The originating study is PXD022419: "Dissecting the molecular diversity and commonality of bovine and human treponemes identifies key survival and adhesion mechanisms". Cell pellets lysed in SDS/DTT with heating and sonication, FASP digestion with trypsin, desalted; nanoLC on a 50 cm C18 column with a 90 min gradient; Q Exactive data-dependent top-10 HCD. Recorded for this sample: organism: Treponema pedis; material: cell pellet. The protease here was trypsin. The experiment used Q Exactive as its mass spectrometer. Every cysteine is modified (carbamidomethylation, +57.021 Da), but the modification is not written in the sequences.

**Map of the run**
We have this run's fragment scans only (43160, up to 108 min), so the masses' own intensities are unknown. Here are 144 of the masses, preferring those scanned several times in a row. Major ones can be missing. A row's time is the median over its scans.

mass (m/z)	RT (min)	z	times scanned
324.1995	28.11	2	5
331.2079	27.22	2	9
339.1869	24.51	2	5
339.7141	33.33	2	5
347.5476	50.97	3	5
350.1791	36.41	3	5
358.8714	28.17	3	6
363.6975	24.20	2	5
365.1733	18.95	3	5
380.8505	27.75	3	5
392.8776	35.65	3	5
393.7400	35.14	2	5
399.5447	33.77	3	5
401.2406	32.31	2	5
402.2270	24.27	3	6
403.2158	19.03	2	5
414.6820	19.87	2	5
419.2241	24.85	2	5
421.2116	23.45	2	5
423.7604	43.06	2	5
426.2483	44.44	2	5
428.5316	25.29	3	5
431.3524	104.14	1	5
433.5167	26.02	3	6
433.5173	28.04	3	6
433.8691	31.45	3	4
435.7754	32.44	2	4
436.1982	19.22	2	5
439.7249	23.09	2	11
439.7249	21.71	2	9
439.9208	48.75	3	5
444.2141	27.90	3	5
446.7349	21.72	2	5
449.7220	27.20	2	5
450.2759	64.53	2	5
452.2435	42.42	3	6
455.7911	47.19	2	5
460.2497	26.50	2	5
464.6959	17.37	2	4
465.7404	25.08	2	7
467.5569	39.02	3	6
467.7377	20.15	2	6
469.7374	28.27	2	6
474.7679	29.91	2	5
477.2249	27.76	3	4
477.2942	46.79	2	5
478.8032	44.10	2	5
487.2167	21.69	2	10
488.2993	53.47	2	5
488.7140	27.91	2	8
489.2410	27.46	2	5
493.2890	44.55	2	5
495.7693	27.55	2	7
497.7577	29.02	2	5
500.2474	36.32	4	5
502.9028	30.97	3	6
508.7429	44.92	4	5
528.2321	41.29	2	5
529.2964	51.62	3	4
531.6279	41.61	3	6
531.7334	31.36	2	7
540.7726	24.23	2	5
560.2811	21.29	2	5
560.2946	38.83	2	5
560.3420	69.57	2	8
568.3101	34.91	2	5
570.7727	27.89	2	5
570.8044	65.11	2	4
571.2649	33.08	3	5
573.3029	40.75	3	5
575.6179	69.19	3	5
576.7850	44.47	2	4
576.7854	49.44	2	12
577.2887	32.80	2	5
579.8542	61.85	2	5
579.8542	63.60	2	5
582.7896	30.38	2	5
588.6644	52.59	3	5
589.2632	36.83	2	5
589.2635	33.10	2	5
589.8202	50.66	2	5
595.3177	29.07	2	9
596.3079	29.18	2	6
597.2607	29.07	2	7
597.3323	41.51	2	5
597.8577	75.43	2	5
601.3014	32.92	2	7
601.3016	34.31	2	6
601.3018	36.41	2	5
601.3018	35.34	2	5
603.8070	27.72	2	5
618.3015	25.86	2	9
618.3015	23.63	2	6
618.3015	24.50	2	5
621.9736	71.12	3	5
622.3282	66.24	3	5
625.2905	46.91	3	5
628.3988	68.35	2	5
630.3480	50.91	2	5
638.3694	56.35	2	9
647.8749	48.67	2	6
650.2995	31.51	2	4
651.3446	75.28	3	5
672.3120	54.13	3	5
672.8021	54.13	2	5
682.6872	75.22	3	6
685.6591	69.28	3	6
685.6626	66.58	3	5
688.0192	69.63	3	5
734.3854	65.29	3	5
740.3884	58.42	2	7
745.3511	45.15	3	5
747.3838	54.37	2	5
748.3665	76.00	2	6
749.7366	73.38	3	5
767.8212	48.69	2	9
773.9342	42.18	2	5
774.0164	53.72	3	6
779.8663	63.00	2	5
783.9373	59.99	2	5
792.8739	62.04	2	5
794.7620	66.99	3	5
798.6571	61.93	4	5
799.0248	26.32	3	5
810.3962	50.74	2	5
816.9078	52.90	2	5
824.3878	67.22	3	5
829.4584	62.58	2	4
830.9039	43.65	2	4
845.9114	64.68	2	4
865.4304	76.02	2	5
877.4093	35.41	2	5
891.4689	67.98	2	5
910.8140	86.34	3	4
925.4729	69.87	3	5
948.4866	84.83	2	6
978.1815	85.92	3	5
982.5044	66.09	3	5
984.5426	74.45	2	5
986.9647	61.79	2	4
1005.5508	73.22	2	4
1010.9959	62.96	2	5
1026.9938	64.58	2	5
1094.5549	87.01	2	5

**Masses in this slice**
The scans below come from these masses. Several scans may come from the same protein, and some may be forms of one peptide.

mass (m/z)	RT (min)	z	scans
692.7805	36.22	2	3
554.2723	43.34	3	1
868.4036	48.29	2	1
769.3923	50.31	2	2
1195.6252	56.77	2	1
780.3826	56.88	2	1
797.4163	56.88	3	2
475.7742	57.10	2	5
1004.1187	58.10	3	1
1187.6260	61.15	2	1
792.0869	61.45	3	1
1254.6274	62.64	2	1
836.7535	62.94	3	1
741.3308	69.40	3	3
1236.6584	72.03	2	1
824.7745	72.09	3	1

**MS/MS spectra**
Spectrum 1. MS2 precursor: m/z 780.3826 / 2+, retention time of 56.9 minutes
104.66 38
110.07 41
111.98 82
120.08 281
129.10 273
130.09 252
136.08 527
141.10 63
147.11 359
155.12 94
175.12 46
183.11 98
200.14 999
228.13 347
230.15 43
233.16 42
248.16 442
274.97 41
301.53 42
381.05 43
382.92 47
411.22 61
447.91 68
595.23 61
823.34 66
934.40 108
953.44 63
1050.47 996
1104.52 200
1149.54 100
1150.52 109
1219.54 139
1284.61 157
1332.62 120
Peak identities: 147.11 = y1 | 248.16 = y2 | 411.22 = y3 | 934.40 = y8 | 1104.52 = y10 | 1219.54 = y11 | 1332.62 = y12 | 228.13 = b2 | 1050.47 = b10 | 1149.54 = b11 | 129.10 = y1-H2O | 130.09 = y1-NH3 | 230.15 = y2-H2O | 200.14 = a2 | 136.08 = immonium Y
Best hit: NLLDGLTGEDVYTK, carrying a sodium ion in place of a proton (+21.982 Da) at an undetermined site (prob. 0.90)
Source protein: Galactose/glucose-binding lipoprotein (mglB, S5ZXP6, Treponema pedis)

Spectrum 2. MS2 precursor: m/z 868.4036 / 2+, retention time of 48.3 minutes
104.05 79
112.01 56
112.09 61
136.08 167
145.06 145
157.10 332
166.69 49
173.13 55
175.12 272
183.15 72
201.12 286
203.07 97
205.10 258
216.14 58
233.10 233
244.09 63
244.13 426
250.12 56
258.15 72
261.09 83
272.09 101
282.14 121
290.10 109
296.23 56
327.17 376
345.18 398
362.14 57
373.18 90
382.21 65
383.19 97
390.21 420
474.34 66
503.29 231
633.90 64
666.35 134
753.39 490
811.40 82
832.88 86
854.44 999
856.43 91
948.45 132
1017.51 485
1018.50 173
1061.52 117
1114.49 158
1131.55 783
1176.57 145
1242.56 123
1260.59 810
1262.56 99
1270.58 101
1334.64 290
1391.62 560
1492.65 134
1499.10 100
Peak identities: 175.12 = y1 | 390.21 = y4 | 503.29 = y5 | 666.35 = y6 | 753.39 = y7 | 854.44 = y8 | 1017.51 = y9 | 1131.55 = y10 | 1260.59 = y11 | 1391.62 = y12 | 145.06 = b2 | 244.13 = b3 | 345.18 = b4 | 373.18 = y4-NH3 | 327.17 = b4-H2O | 216.14 = a3 | 157.10 = int. GV | 173.13 = int. VT-CO | 201.12 = int. VT | 205.10 = int. TM-CO | 233.10 = int. TM | 244.09 = int. EN | 258.15 = int. GVT | 261.09 = int. ME | 362.14 = int. TME | 104.05 = immonium M | 112.09 = immonium R-NH3 | 136.08 = immonium Y
Best hit: SGVTMENYTSYLGGTR (prob. 0.99)
Source protein: Galactose/glucose-binding lipoprotein (mglB, S5ZXP6, Treponema pedis)

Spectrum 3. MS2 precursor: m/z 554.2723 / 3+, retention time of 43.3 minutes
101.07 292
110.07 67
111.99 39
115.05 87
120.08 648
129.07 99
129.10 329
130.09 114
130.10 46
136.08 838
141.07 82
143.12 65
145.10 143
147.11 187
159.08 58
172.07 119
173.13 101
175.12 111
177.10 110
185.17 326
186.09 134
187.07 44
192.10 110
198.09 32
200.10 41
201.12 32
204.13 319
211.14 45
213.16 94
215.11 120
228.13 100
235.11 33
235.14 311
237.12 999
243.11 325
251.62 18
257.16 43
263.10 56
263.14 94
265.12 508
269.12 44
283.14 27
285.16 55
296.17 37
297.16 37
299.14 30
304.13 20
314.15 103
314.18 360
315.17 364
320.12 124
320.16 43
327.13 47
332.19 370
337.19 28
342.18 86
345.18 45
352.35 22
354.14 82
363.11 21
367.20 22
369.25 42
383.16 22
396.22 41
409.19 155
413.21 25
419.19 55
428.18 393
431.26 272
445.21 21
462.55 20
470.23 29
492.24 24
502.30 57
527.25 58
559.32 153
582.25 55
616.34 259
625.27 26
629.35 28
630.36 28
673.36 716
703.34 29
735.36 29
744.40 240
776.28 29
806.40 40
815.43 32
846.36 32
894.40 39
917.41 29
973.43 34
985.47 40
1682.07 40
Peak identities: 147.11 = y1 | 204.13 = y2 | 332.19 = y3 | 431.26 = y4 | 502.30 = y5 | 559.32 = y6 | 616.34 = y7 | 673.36 = y8 | 337.19 = y8^2+ | 744.40 = y9 | 815.43 = y10 | 265.12 = b2 | 428.18 = b3 | 527.25 = b4 | 846.36 = b7 | 917.41 = b8 | 129.10 = y1-H2O | 130.09 = y1-NH3 | 314.18 = y3-H2O | 315.17 = y3-NH3 | 237.12 = a2 | 115.05 = int. GG | 129.07 = int. AG | 159.08 = int. DA-CO | 172.07 = int. GGG | 186.09 = int. QG | 187.07 = int. DA | 200.10 = int. AAG | 228.13 = int. VQ | 235.11 = int. FD-CO | 235.14 = int. YV-CO | 243.11 = int. AGGG | 263.10 = int. FD | 263.14 = int. YV | 285.16 = int. VQG | 299.14 = int. YY-CO | 320.12 = int. GFD | 320.16 = int. YVG | 327.13 = int. YY | 419.19 = int. VGFD | 101.07 = immonium Q | 120.08 = immonium F | 136.08 = immonium Y
Best hit: TYYVGFDAAGGGAVQGK (prob. 0.99)
Source protein: Galactose/glucose-binding lipoprotein (mglB, S5ZXP6, Treponema pedis)

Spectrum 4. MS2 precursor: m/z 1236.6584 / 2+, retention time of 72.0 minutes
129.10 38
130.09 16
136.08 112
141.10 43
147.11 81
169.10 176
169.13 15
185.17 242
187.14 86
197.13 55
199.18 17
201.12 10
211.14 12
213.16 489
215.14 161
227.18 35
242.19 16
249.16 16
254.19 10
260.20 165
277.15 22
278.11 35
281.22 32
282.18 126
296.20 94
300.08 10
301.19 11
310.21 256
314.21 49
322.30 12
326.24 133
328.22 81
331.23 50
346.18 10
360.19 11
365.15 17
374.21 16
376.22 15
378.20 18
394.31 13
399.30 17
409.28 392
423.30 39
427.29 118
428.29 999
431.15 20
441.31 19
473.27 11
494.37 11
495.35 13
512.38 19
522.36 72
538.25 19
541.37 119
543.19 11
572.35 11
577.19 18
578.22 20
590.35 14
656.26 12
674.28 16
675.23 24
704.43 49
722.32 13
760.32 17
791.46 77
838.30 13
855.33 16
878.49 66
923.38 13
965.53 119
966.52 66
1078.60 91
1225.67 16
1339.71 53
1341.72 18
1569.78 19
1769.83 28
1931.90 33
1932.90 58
Peak identities: 147.11 = y1 | 260.20 = y2 | 331.23 = y3 | 428.29 = y4 | 541.37 = y5 | 704.43 = y6 | 791.46 = y7 | 878.49 = y8 | 965.53 = y9 | 1078.60 = y10 | 1225.67 = y11 | 1339.71 = y12 | 1932.90 = y17 | 213.16 = b2 | 326.24 = b3 | 427.29 = b4 | 1931.90 = b17 | 129.10 = y1-H2O | 130.09 = y1-NH3 | 242.19 = y2-H2O | 314.21 = y3-NH3 | 409.28 = b4-H2O | 522.36 = b5-H2O | 185.17 = a2 | 399.30 = a4 | 141.10 = int. PA-CO | 169.10 = int. PA | 187.14 = int. LT-CO | 197.13 = int. LT-H2O | 199.18 = int. LL-CO | 201.12 = int. LS | 211.14 = int. LP | 215.14 = int. LT | 227.18 = int. LL | 249.16 = int. IY-CO | 277.15 = int. IY | 278.11 = int. YN | 282.18 = int. LPA | 310.21 = int. LLT-H2O | 328.22 = int. LLT | 360.19 = int. TIY-H2O | 365.15 = int. YNS | 374.21 = int. YLP | 378.20 = int. TIY | 431.15 = int. NSND | 441.31 = int. LLTI | 136.08 = immonium Y
Best hit: VLLTIYNSNDNFLSSSYLPALK (prob. 0.99)
Source protein: Galactose/glucose-binding lipoprotein (mglB, S5ZXP6, Treponema pedis)

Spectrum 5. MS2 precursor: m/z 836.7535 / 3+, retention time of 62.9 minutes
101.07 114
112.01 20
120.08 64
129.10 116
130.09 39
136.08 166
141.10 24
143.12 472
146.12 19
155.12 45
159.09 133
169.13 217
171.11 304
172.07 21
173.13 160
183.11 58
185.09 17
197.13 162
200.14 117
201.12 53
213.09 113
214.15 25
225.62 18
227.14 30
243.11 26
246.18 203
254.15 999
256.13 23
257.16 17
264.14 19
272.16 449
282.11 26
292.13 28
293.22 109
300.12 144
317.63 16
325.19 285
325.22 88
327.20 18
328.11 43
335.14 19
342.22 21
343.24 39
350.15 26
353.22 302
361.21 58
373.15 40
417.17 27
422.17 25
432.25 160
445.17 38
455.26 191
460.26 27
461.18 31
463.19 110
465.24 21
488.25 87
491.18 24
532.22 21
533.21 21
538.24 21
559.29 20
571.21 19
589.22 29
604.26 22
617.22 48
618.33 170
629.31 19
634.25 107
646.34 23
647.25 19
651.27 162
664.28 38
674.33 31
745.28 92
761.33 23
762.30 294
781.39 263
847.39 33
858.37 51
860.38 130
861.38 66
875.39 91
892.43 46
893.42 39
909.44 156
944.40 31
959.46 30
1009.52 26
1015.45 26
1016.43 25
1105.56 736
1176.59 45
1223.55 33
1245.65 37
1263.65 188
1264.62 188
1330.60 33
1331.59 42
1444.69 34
Peak identities: 246.18 = y2 | 361.21 = y3 | 432.25 = y4 | 618.33 = y5 | 781.39 = y6 | 909.44 = y7 | 1105.56 = y9 | 171.11 = b2 | 272.16 = b3 | 129.10 = y1-H2O | 130.09 = y1-NH3 | 892.43 = y7-NH3 | 254.15 = b3-H2O | 353.22 = b4-H2O | 143.12 = a2 | 169.13 = int. VP-CO | 172.07 = int. GN | 173.13 = int. TV-CO | 183.11 = int. TV-H2O | 185.09 = int. PD-CO | 197.13 = int. VP | 201.12 = int. TV | 213.09 = int. PD | 243.11 = int. NQ | 256.13 = int. SAP | 264.14 = int. QY-CO | 282.11 = int. PDS-H2O | 292.13 = int. QY | 300.12 = int. PDS | 325.19 = int. PVQ | 335.14 = int. YGN | 350.15 = int. YW | 373.15 = int. WAD | 422.17 = int. SYGN | 463.19 = int. PDSY | 488.25 = int. PVQY | 634.25 = int. PDSYGN | 674.33 = int. PVQYW | 101.07 = immonium Q | 136.08 = immonium Y | 159.09 = immonium W
Best hit: GITVPDSYGNQISAPVQYWADVK (prob. 0.99)
Source protein: Galactose/glucose-binding lipoprotein (mglB, S5ZXP6, Treponema pedis)

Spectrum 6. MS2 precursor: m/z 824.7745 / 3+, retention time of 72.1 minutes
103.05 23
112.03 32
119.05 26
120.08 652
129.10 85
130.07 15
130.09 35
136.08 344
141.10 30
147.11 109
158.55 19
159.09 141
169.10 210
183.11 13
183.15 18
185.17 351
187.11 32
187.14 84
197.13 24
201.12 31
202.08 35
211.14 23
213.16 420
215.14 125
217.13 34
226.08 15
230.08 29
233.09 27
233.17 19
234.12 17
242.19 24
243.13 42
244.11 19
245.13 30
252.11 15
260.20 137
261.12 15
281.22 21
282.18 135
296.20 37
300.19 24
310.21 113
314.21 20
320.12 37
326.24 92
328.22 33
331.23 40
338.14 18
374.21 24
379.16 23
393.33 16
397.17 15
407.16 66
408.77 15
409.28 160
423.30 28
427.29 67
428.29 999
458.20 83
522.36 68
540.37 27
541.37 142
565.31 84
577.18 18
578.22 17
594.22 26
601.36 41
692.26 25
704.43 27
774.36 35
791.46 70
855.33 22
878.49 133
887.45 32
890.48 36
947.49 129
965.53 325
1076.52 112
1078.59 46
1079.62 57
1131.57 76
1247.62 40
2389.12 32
The same neutral mass as scan 4, in a different charge state and at about the same time. Recurring here: that scan's y2, y3, y4, y5, y6, y7, y8 and y9.
Peak identities: 147.11 = y1 | 260.20 = y2 | 331.23 = y3 | 428.29 = y4 | 541.37 = y5 | 704.43 = y6 | 791.46 = y7 | 878.49 = y8 | 965.53 = y9 | 213.16 = b2 | 326.24 = b3 | 427.29 = b4 | 540.37 = b5 | 1247.62 = b11 | 129.10 = y1-H2O | 130.09 = y1-NH3 | 242.19 = y2-H2O | 314.21 = y3-NH3 | 409.28 = b4-H2O | 522.36 = b5-H2O | 185.17 = a2 | 141.10 = int. PA-CO | 169.10 = int. PA | 183.11 = int. LS-H2O | 183.15 = int. LP-CO | 187.14 = int. LT-CO | 197.13 = int. LT-H2O | 201.12 = int. LS | 202.08 = int. NS | 211.14 = int. LP | 215.14 = int. LT | 230.08 = int. ND | 282.18 = int. LPA | 310.21 = int. LLT-H2O | 320.12 = int. SSY-H2O | 328.22 = int. LLT | 338.14 = int. SSY | 374.21 = int. YLP | 120.08 = immonium F | 136.08 = immonium Y
Best hit: VLLTIYNSNDNFLSSSYLPALK (prob. 0.99)
Source protein: Galactose/glucose-binding lipoprotein (mglB, S5ZXP6, Treponema pedis)

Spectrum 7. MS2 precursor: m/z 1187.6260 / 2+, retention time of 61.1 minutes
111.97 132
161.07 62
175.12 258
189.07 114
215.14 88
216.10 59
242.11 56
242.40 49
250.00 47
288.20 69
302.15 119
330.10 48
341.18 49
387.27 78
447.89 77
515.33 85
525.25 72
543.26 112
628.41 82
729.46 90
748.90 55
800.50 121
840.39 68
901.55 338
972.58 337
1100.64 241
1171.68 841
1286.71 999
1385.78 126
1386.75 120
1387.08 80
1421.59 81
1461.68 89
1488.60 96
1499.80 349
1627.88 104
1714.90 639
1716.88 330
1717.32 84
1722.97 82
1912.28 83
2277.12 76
Peak identities: 175.12 = y1 | 288.20 = y2 | 387.27 = y3 | 515.33 = y4 | 628.41 = y5 | 729.46 = y6 | 800.50 = y7 | 901.55 = y8 | 972.58 = y9 | 1100.64 = y10 | 1171.68 = y11 | 1286.71 = y12 | 1385.78 = y13 | 1499.80 = y14 | 1627.88 = y15 | 1714.90 = y16 | 189.07 = b2 | 302.15 = b3 | 543.26 = b6-H2O | 161.07 = a2 | 215.14 = int. LT | 216.10 = int. SQ
Best hit: GMLTGTVSQNVDAQATATLQVLR (prob. 0.99)
Source protein: Galactose/glucose-binding lipoprotein (mglB, S5ZXP6, Treponema pedis)

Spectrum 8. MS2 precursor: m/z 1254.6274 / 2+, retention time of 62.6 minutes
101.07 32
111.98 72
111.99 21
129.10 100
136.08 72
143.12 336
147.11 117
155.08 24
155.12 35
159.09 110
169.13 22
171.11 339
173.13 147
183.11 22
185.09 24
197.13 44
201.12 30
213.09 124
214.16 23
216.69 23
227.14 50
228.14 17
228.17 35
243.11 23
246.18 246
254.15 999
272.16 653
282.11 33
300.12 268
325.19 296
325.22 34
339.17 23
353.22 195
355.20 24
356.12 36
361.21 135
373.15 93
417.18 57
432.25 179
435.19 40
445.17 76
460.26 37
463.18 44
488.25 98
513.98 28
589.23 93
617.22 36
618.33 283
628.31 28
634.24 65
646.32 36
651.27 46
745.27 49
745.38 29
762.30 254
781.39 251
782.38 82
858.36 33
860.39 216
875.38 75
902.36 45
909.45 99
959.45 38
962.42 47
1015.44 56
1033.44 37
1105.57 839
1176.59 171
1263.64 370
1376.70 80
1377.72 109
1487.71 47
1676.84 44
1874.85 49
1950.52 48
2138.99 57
The same neutral mass as scan 5, at another charge and at about the same time. Shared peaks include that scan's b3, y2, y3, y4, y5, y6, y7 and y9.
Peak identities: 147.11 = y1 | 246.18 = y2 | 361.21 = y3 | 432.25 = y4 | 618.33 = y5 | 781.39 = y6 | 909.45 = y7 | 1105.57 = y9 | 1263.64 = y11 | 171.11 = b2 | 272.16 = b3 | 129.10 = y1-H2O | 228.17 = y2-H2O | 254.15 = b3-H2O | 353.22 = b4-H2O | 143.12 = a2 | 169.13 = int. VP-CO | 173.13 = int. TV-CO | 183.11 = int. TV-H2O | 197.13 = int. VP | 201.12 = int. TV | 213.09 = int. PD | 228.14 = int. VQ | 243.11 = int. NQ | 282.11 = int. PDS-H2O | 300.12 = int. PDS | 325.19 = int. PVQ | 355.20 = int. SAPV | 373.15 = int. WAD | 463.18 = int. PDSY | 488.25 = int. PVQY | 101.07 = immonium Q | 136.08 = immonium Y | 159.09 = immonium W
Best hit: GITVPDSYGNQISAPVQYWADVK (prob. 0.99)
Source protein: Galactose/glucose-binding lipoprotein (mglB, S5ZXP6, Treponema pedis)

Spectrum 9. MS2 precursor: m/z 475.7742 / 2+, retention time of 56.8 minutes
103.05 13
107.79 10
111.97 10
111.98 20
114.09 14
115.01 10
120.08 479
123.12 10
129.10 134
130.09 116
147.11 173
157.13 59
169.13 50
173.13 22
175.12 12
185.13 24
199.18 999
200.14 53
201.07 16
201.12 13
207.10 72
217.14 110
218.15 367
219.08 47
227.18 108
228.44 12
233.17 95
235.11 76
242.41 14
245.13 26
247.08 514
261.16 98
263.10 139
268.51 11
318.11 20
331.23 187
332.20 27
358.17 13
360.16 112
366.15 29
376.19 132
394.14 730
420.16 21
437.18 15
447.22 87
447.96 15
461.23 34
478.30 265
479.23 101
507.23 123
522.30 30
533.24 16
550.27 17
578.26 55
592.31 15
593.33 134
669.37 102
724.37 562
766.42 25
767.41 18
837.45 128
Peak identities: 147.11 = y1 | 218.15 = y2 | 331.23 = y3 | 478.30 = y4 | 593.33 = y5 | 724.37 = y6 | 837.45 = y7 | 227.18 = b2 | 129.10 = y1-H2O | 130.09 = y1-NH3 | 200.14 = y2-H2O | 201.12 = y2-NH3 | 199.18 = a2 | 157.13 = int. LA-CO | 185.13 = int. LA | 217.14 = int. IM-CO | 219.08 = int. MD-CO | 233.17 = int. FL-CO | 235.11 = int. DF-CO | 245.13 = int. IM | 247.08 = int. MD | 261.16 = int. FL | 263.10 = int. DF | 332.20 = int. FLA | 360.16 = int. IMD | 376.19 = int. DFL | 394.14 = int. MDF | 447.22 = int. DFLA | 507.23 = int. IMDF | 120.08 = immonium F
Best hit: LIMDFLAK (prob. 0.99)
Source protein: Galactose/glucose-binding lipoprotein (mglB, S5ZXP6, Treponema pedis)

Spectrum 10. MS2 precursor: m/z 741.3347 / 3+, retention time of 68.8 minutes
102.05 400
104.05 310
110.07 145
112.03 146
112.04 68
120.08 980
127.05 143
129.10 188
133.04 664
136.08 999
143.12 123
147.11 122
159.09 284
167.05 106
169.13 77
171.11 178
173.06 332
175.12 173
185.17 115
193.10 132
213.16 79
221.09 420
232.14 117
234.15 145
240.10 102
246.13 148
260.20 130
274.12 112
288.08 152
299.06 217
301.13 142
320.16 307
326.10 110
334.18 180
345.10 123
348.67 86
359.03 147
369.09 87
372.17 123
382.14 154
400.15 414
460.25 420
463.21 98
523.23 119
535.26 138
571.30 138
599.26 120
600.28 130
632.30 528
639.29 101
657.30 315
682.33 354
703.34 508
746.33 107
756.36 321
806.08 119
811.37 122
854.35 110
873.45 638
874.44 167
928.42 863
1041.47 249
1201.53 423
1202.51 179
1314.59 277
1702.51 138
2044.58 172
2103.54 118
Peak identities: 147.11 = y1 | 234.15 = y2 | 463.21 = y4 | 600.28 = y5 | 657.30 = y6 | 756.36 = y7 | 928.42 = y9 | 1201.53 = y11 | 173.06 = b2 | 288.08 = b3 | 345.10 = b4 | 129.10 = y1-H2O | 320.16 = int. GYV | 334.18 = int. LGY | 104.05 = immonium M | 110.07 = immonium H | 133.04 = immonium C(cam) | 136.08 = immonium Y
Best hit: N[Deamidated]GDGMLGYVLCIGDVGHNDSK (prob. 0.98)
Source protein: Galactose/glucose-binding lipoprotein (mglB, S5ZXP6, Treponema pedis)

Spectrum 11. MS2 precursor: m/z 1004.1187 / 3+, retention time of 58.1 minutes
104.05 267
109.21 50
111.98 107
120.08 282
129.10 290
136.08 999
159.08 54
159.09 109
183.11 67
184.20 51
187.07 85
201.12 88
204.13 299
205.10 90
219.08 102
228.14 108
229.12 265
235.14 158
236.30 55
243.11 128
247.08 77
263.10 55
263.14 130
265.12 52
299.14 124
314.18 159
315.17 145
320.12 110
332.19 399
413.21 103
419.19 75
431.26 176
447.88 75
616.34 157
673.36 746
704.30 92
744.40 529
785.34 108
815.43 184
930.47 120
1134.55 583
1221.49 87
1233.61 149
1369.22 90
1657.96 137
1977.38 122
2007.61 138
Against scan 3, the neutral mass is about 1349.54 Da heavier. Recurring here: that scan's y2, y3, y4, y7, y8, y9 and y10.
Peak identities: 204.13 = y2 | 332.19 = y3 | 431.26 = y4 | 616.34 = y7 | 673.36 = y8 | 744.40 = y9 | 815.43 = y10 | 930.47 = y11 | 1134.55 = y13 | 1233.61 = y14 | 229.12 = b2 | 129.10 = y1-H2O | 314.18 = y3-H2O | 315.17 = y3-NH3 | 201.12 = a2 | 159.08 = int. DA-CO | 187.07 = int. DA | 205.10 = int. GF | 219.08 = int. SM | 228.14 = int. VQ | 235.14 = int. YV-CO | 243.11 = int. AGGG | 247.08 = int. DM | 263.10 = int. FD | 263.14 = int. YV | 265.12 = int. TY | 320.12 = int. GFD | 104.05 = immonium M | 120.08 = immonium F | 136.08 = immonium Y | 159.09 = immonium W
Best hit: IDMDSMNWNDKTYYVGFDAAGGGAVQGK (prob. 0.90)
Source protein: Galactose/glucose-binding lipoprotein (mglB, S5ZXP6, Treponema pedis)

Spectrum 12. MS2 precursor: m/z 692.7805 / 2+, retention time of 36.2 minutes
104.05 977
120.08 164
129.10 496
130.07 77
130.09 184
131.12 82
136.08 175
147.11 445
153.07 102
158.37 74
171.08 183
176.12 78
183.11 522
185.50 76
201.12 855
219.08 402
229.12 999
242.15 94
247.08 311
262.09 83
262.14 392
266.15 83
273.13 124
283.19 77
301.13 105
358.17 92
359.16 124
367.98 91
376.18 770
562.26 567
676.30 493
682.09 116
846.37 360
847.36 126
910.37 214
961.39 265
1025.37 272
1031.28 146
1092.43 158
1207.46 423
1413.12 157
Peak identities: 147.11 = y1 | 262.14 = y2 | 376.18 = y3 | 562.26 = y4 | 676.30 = y5 | 910.37 = y7 | 229.12 = b2 | 129.10 = y1-H2O | 130.09 = y1-NH3 | 358.17 = y3-H2O | 359.16 = y3-NH3 | 846.37 = y7-CH4SO | 961.39 = y8-CH4SO | 201.12 = a2 | 219.08 = int. DM-CO | 247.08 = int. DM | 262.09 = int. M[Oxidation]N | 104.05 = immonium M
Best hit: IDMDSM[Oxidation]NWNDK (prob. 0.95)
Source protein: Galactose/glucose-binding lipoprotein (mglB, S5ZXP6, Treponema pedis)

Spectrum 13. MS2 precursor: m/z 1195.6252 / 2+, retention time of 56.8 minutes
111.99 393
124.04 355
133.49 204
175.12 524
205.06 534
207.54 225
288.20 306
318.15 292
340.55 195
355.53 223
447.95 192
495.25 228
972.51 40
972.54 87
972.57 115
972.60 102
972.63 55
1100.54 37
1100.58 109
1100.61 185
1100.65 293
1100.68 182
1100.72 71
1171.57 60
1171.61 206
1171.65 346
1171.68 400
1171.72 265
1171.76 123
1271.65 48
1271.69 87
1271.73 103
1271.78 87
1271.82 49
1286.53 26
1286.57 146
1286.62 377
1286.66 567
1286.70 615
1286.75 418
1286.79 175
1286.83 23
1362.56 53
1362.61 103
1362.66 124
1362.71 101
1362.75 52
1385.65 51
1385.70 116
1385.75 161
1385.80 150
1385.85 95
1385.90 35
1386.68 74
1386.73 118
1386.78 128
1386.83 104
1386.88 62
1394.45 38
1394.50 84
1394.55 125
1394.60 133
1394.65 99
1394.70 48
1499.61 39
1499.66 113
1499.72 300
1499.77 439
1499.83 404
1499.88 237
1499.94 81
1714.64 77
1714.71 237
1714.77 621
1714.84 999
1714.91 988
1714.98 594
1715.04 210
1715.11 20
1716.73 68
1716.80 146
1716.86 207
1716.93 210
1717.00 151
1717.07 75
Compared with scan 7, the neutral mass is about 16.00 Da heavier. Recurring here: scan 7's y2, y9, y10, y11, y12, y13, y14 and y16. Moved by the same mass: that scan's b2 to 205.06, b3 to 318.15.
Peak identities: 175.12 = y1 | 288.20 = y2 | 972.57 = y9 | 1100.65 = y10 | 1171.68 = y11 | 1286.70 = y12 | 1385.75 = y13 | 1499.83 = y14 | 1714.91 = y16 | 205.06 = b2 | 318.15 = b3
Best hit: GM[Oxidation]LTGTVSQNVDAQATATLQVLR (prob. 0.99)
Source protein: Galactose/glucose-binding lipoprotein (mglB, S5ZXP6, Treponema pedis)

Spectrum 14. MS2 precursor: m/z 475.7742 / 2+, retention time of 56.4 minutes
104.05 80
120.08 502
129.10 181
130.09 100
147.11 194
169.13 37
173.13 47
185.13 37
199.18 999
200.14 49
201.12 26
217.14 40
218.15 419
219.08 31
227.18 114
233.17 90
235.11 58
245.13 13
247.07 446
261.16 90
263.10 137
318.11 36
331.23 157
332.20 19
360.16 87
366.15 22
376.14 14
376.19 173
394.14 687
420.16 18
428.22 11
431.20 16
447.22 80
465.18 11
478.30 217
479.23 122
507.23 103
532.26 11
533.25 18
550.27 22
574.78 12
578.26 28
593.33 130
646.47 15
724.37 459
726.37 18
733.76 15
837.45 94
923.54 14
Same precursor as scan 9 and at about the same time. Recurring here: that scan's b2, y1, y2, y3, y4, y5, y6 and y7.
Peak identities: 147.11 = y1 | 218.15 = y2 | 331.23 = y3 | 478.30 = y4 | 593.33 = y5 | 724.37 = y6 | 837.45 = y7 | 227.18 = b2 | 129.10 = y1-H2O | 130.09 = y1-NH3 | 200.14 = y2-H2O | 201.12 = y2-NH3 | 199.18 = a2 | 185.13 = int. LA | 217.14 = int. IM-CO | 219.08 = int. MD-CO | 233.17 = int. FL-CO | 235.11 = int. DF-CO | 245.13 = int. IM | 247.07 = int. MD | 261.16 = int. FL | 263.10 = int. DF | 332.20 = int. FLA | 360.16 = int. IMD | 376.19 = int. DFL | 394.14 = int. MDF | 447.22 = int. DFLA | 507.23 = int. IMDF | 104.05 = immonium M | 120.08 = immonium F
Best hit: LIMDFLAK (prob. 0.99)
Source protein: Galactose/glucose-binding lipoprotein (mglB, S5ZXP6, Treponema pedis)

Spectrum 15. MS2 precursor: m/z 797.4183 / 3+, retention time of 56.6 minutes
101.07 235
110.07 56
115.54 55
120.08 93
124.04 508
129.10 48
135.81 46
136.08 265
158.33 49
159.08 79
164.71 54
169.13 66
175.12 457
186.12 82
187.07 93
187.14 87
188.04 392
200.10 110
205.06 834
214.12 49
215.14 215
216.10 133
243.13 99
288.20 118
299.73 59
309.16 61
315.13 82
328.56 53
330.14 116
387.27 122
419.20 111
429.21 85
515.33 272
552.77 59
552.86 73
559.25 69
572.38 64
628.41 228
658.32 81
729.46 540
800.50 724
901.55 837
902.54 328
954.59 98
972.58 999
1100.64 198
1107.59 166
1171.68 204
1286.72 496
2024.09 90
Same neutral mass as scan 13, in a different charge state and at about the same time. The peaks in common include that scan's b2, y1, y2, y9, y10, y11 and y12.
Peak identities: 175.12 = y1 | 288.20 = y2 | 387.27 = y3 | 515.33 = y4 | 628.41 = y5 | 729.46 = y6 | 800.50 = y7 | 901.55 = y8 | 972.58 = y9 | 1100.64 = y10 | 1171.68 = y11 | 1286.72 = y12 | 205.06 = b2 | 419.20 = b4 | 559.25 = b6-H2O | 658.32 = b7-H2O | 159.08 = int. TG | 186.12 = int. NV-CO | 187.07 = int. DA | 187.14 = int. LT-CO | 200.10 = int. AQ | 214.12 = int. NV | 215.14 = int. LT | 216.10 = int. SQ | 315.13 = int. DAQ | 330.14 = int. SQN | 429.21 = int. VSQN | 101.07 = immonium Q
Best hit: GM[Oxidation]LTGTVSQNVDAQATATLQVLR (prob. 0.99)
Source protein: Galactose/glucose-binding lipoprotein (mglB, S5ZXP6, Treponema pedis)

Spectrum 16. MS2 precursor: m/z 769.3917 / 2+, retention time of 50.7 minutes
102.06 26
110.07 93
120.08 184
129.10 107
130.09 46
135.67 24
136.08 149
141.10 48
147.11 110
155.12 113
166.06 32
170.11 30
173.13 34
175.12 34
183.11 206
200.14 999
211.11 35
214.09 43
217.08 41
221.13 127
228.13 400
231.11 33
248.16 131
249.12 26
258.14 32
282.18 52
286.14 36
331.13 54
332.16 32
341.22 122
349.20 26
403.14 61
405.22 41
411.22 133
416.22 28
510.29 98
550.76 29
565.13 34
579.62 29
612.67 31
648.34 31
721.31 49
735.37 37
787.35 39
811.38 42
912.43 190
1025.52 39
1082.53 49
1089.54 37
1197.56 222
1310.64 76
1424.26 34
Against scan 1, this peptide measures about 21.98 Da lighter. Recurring here: scan 1's b2, y1, y2 and y3. Moved by the same mass: scan 1's y8 to 912.43, y10 to 1082.53, y11 to 1197.56, y12 to 1310.64.
Peak identities: 147.11 = y1 | 248.16 = y2 | 411.22 = y3 | 510.29 = y4 | 811.38 = y7 | 912.43 = y8 | 1025.52 = y9 | 1082.53 = y10 | 1197.56 = y11 | 1310.64 = y12 | 228.13 = b2 | 341.22 = b3 | 129.10 = y1-H2O | 130.09 = y1-NH3 | 211.11 = b2-NH3 | 200.14 = a2 | 286.14 = int. LDG | 403.14 = int. TGED | 102.06 = immonium E | 136.08 = immonium Y
Best hit: NLLDGLTGEDVYTK (prob. 0.99)
Source protein: Galactose/glucose-binding lipoprotein (mglB, S5ZXP6, Treponema pedis)

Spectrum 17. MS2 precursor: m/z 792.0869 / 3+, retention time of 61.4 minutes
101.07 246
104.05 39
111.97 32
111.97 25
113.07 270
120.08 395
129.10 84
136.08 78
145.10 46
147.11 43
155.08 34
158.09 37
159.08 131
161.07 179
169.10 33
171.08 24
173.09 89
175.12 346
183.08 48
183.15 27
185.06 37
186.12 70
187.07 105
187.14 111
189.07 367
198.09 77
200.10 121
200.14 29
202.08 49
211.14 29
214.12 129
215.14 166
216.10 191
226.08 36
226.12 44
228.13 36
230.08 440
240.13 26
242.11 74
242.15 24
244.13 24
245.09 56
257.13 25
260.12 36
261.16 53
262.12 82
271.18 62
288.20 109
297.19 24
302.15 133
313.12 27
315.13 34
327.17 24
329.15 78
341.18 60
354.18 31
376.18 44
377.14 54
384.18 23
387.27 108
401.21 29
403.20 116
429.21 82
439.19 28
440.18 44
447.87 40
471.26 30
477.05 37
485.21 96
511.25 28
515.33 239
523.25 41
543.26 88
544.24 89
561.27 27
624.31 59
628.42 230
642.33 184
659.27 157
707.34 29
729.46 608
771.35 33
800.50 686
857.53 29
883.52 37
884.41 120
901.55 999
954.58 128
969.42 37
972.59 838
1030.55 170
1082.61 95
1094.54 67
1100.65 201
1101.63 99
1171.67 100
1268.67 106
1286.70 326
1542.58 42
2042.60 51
The same neutral mass as scan 7, at another charge and at about the same time. Shared peaks include that scan's y5, y6, y7, y8, y9, y10, y11 and y12.
Peak identities: 175.12 = y1 | 288.20 = y2 | 387.27 = y3 | 515.33 = y4 | 628.42 = y5 | 729.46 = y6 | 800.50 = y7 | 901.55 = y8 | 972.59 = y9 | 1100.65 = y10 | 1171.67 = y11 | 1286.70 = y12 | 189.07 = b2 | 302.15 = b3 | 403.20 = b4 | 561.27 = b6 | 158.09 = y1-NH3 | 271.18 = y2-NH3 | 954.58 = y9-H2O | 543.26 = b6-H2O | 642.33 = b7-H2O | 161.07 = a2 | 145.10 = int. AT-CO | 155.08 = int. AT-H2O | 159.08 = int. TG | 173.09 = int. AT | 186.12 = int. NV-CO | 187.07 = int. DA | 187.14 = int. LT-CO | 198.09 = int. SQ-H2O | 200.10 = int. AQ | 200.14 = int. QV-CO | 214.12 = int. NV | 215.14 = int. LT | 216.10 = int. SQ | 226.12 = int. ATA-H2O | 228.13 = int. QV | 242.11 = int. TGT-H2O | 242.15 = int. LQ | 244.13 = int. ATA | 260.12 = int. TGT | 315.13 = int. DAQ | 329.15 = int. NVD | 429.21 = int. VSQN | 101.07 = immonium Q | 104.05 = immonium M
Best hit: GMLTGTVSQNVDAQATATLQVLR (prob. 0.99)
Source protein: Galactose/glucose-binding lipoprotein (mglB, S5ZXP6, Treponema pedis)

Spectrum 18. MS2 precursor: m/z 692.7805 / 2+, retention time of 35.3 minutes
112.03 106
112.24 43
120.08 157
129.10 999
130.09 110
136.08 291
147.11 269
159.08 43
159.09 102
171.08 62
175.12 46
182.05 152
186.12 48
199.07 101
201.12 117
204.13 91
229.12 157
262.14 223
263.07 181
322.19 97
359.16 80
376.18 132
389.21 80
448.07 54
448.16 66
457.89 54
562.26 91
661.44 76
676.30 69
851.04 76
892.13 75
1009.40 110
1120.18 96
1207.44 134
Same precursor as scan 12. A modification may sit on another residue here, which would move the fragments between the two sites. The peaks in common include that scan's b2, y1, y2, y3, y4 and y5.
Peak identities: 147.11 = y1 | 262.14 = y2 | 376.18 = y3 | 562.26 = y4 | 676.30 = y5 | 1009.40 = y8 | 229.12 = b2 | 129.10 = y1-H2O | 130.09 = y1-NH3 | 359.16 = y3-NH3 | 201.12 = a2 | 159.09 = immonium W
Best hit: IDM[Oxidation]DSMNWNDK (prob. 0.90); or IDMDSM[Oxidation]NWNDK (prob. 0.10)
Source protein: Galactose/glucose-binding lipoprotein (mglB, S5ZXP6, Treponema pedis)

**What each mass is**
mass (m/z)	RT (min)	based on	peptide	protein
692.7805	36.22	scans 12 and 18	IDMDSM[Oxidation]NWNDK	mglB
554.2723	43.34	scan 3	TYYVGFDAAGGGAVQGK	mglB
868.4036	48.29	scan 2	SGVTMENYTSYLGGTR	mglB
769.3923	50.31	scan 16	NLLDGLTGEDVYTK	mglB
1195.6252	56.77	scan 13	GM[Oxidation]LTGTVSQNVDAQATATLQVLR	mglB
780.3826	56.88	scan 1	NLLDGLTGEDVYTK plus a sodium ion in place of a proton (+21.982 Da), site not determined	mglB
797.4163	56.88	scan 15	GM[Oxidation]LTGTVSQNVDAQATATLQVLR	mglB
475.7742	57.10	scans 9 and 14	LIMDFLAK	mglB
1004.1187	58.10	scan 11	IDMDSMNWNDKTYYVGFDAAGGGAVQGK	mglB
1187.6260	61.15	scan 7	GMLTGTVSQNVDAQATATLQVLR	mglB
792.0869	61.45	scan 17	GMLTGTVSQNVDAQATATLQVLR	mglB
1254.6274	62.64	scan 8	GITVPDSYGNQISAPVQYWADVK	mglB
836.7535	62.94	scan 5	GITVPDSYGNQISAPVQYWADVK	mglB
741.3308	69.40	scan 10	N[Deamidated]GDGMLGYVLCIGDVGHNDSK	mglB
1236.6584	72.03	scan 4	VLLTIYNSNDNFLSSSYLPALK	mglB
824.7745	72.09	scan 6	VLLTIYNSNDNFLSSSYLPALK	mglB

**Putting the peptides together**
- Scans 1, 2, 3, 4, 5, 6, 7, 8, 9, 10, 11, 12, 13, 14, 15, 16, 17 and 18: 10 peptides of Galactose/glucose-binding lipoprotein (mglB, S5ZXP6, Treponema pedis). These scans cover residues 52-87, 95-115, 229-288, 295-310 and 324-345 of its 400 residues.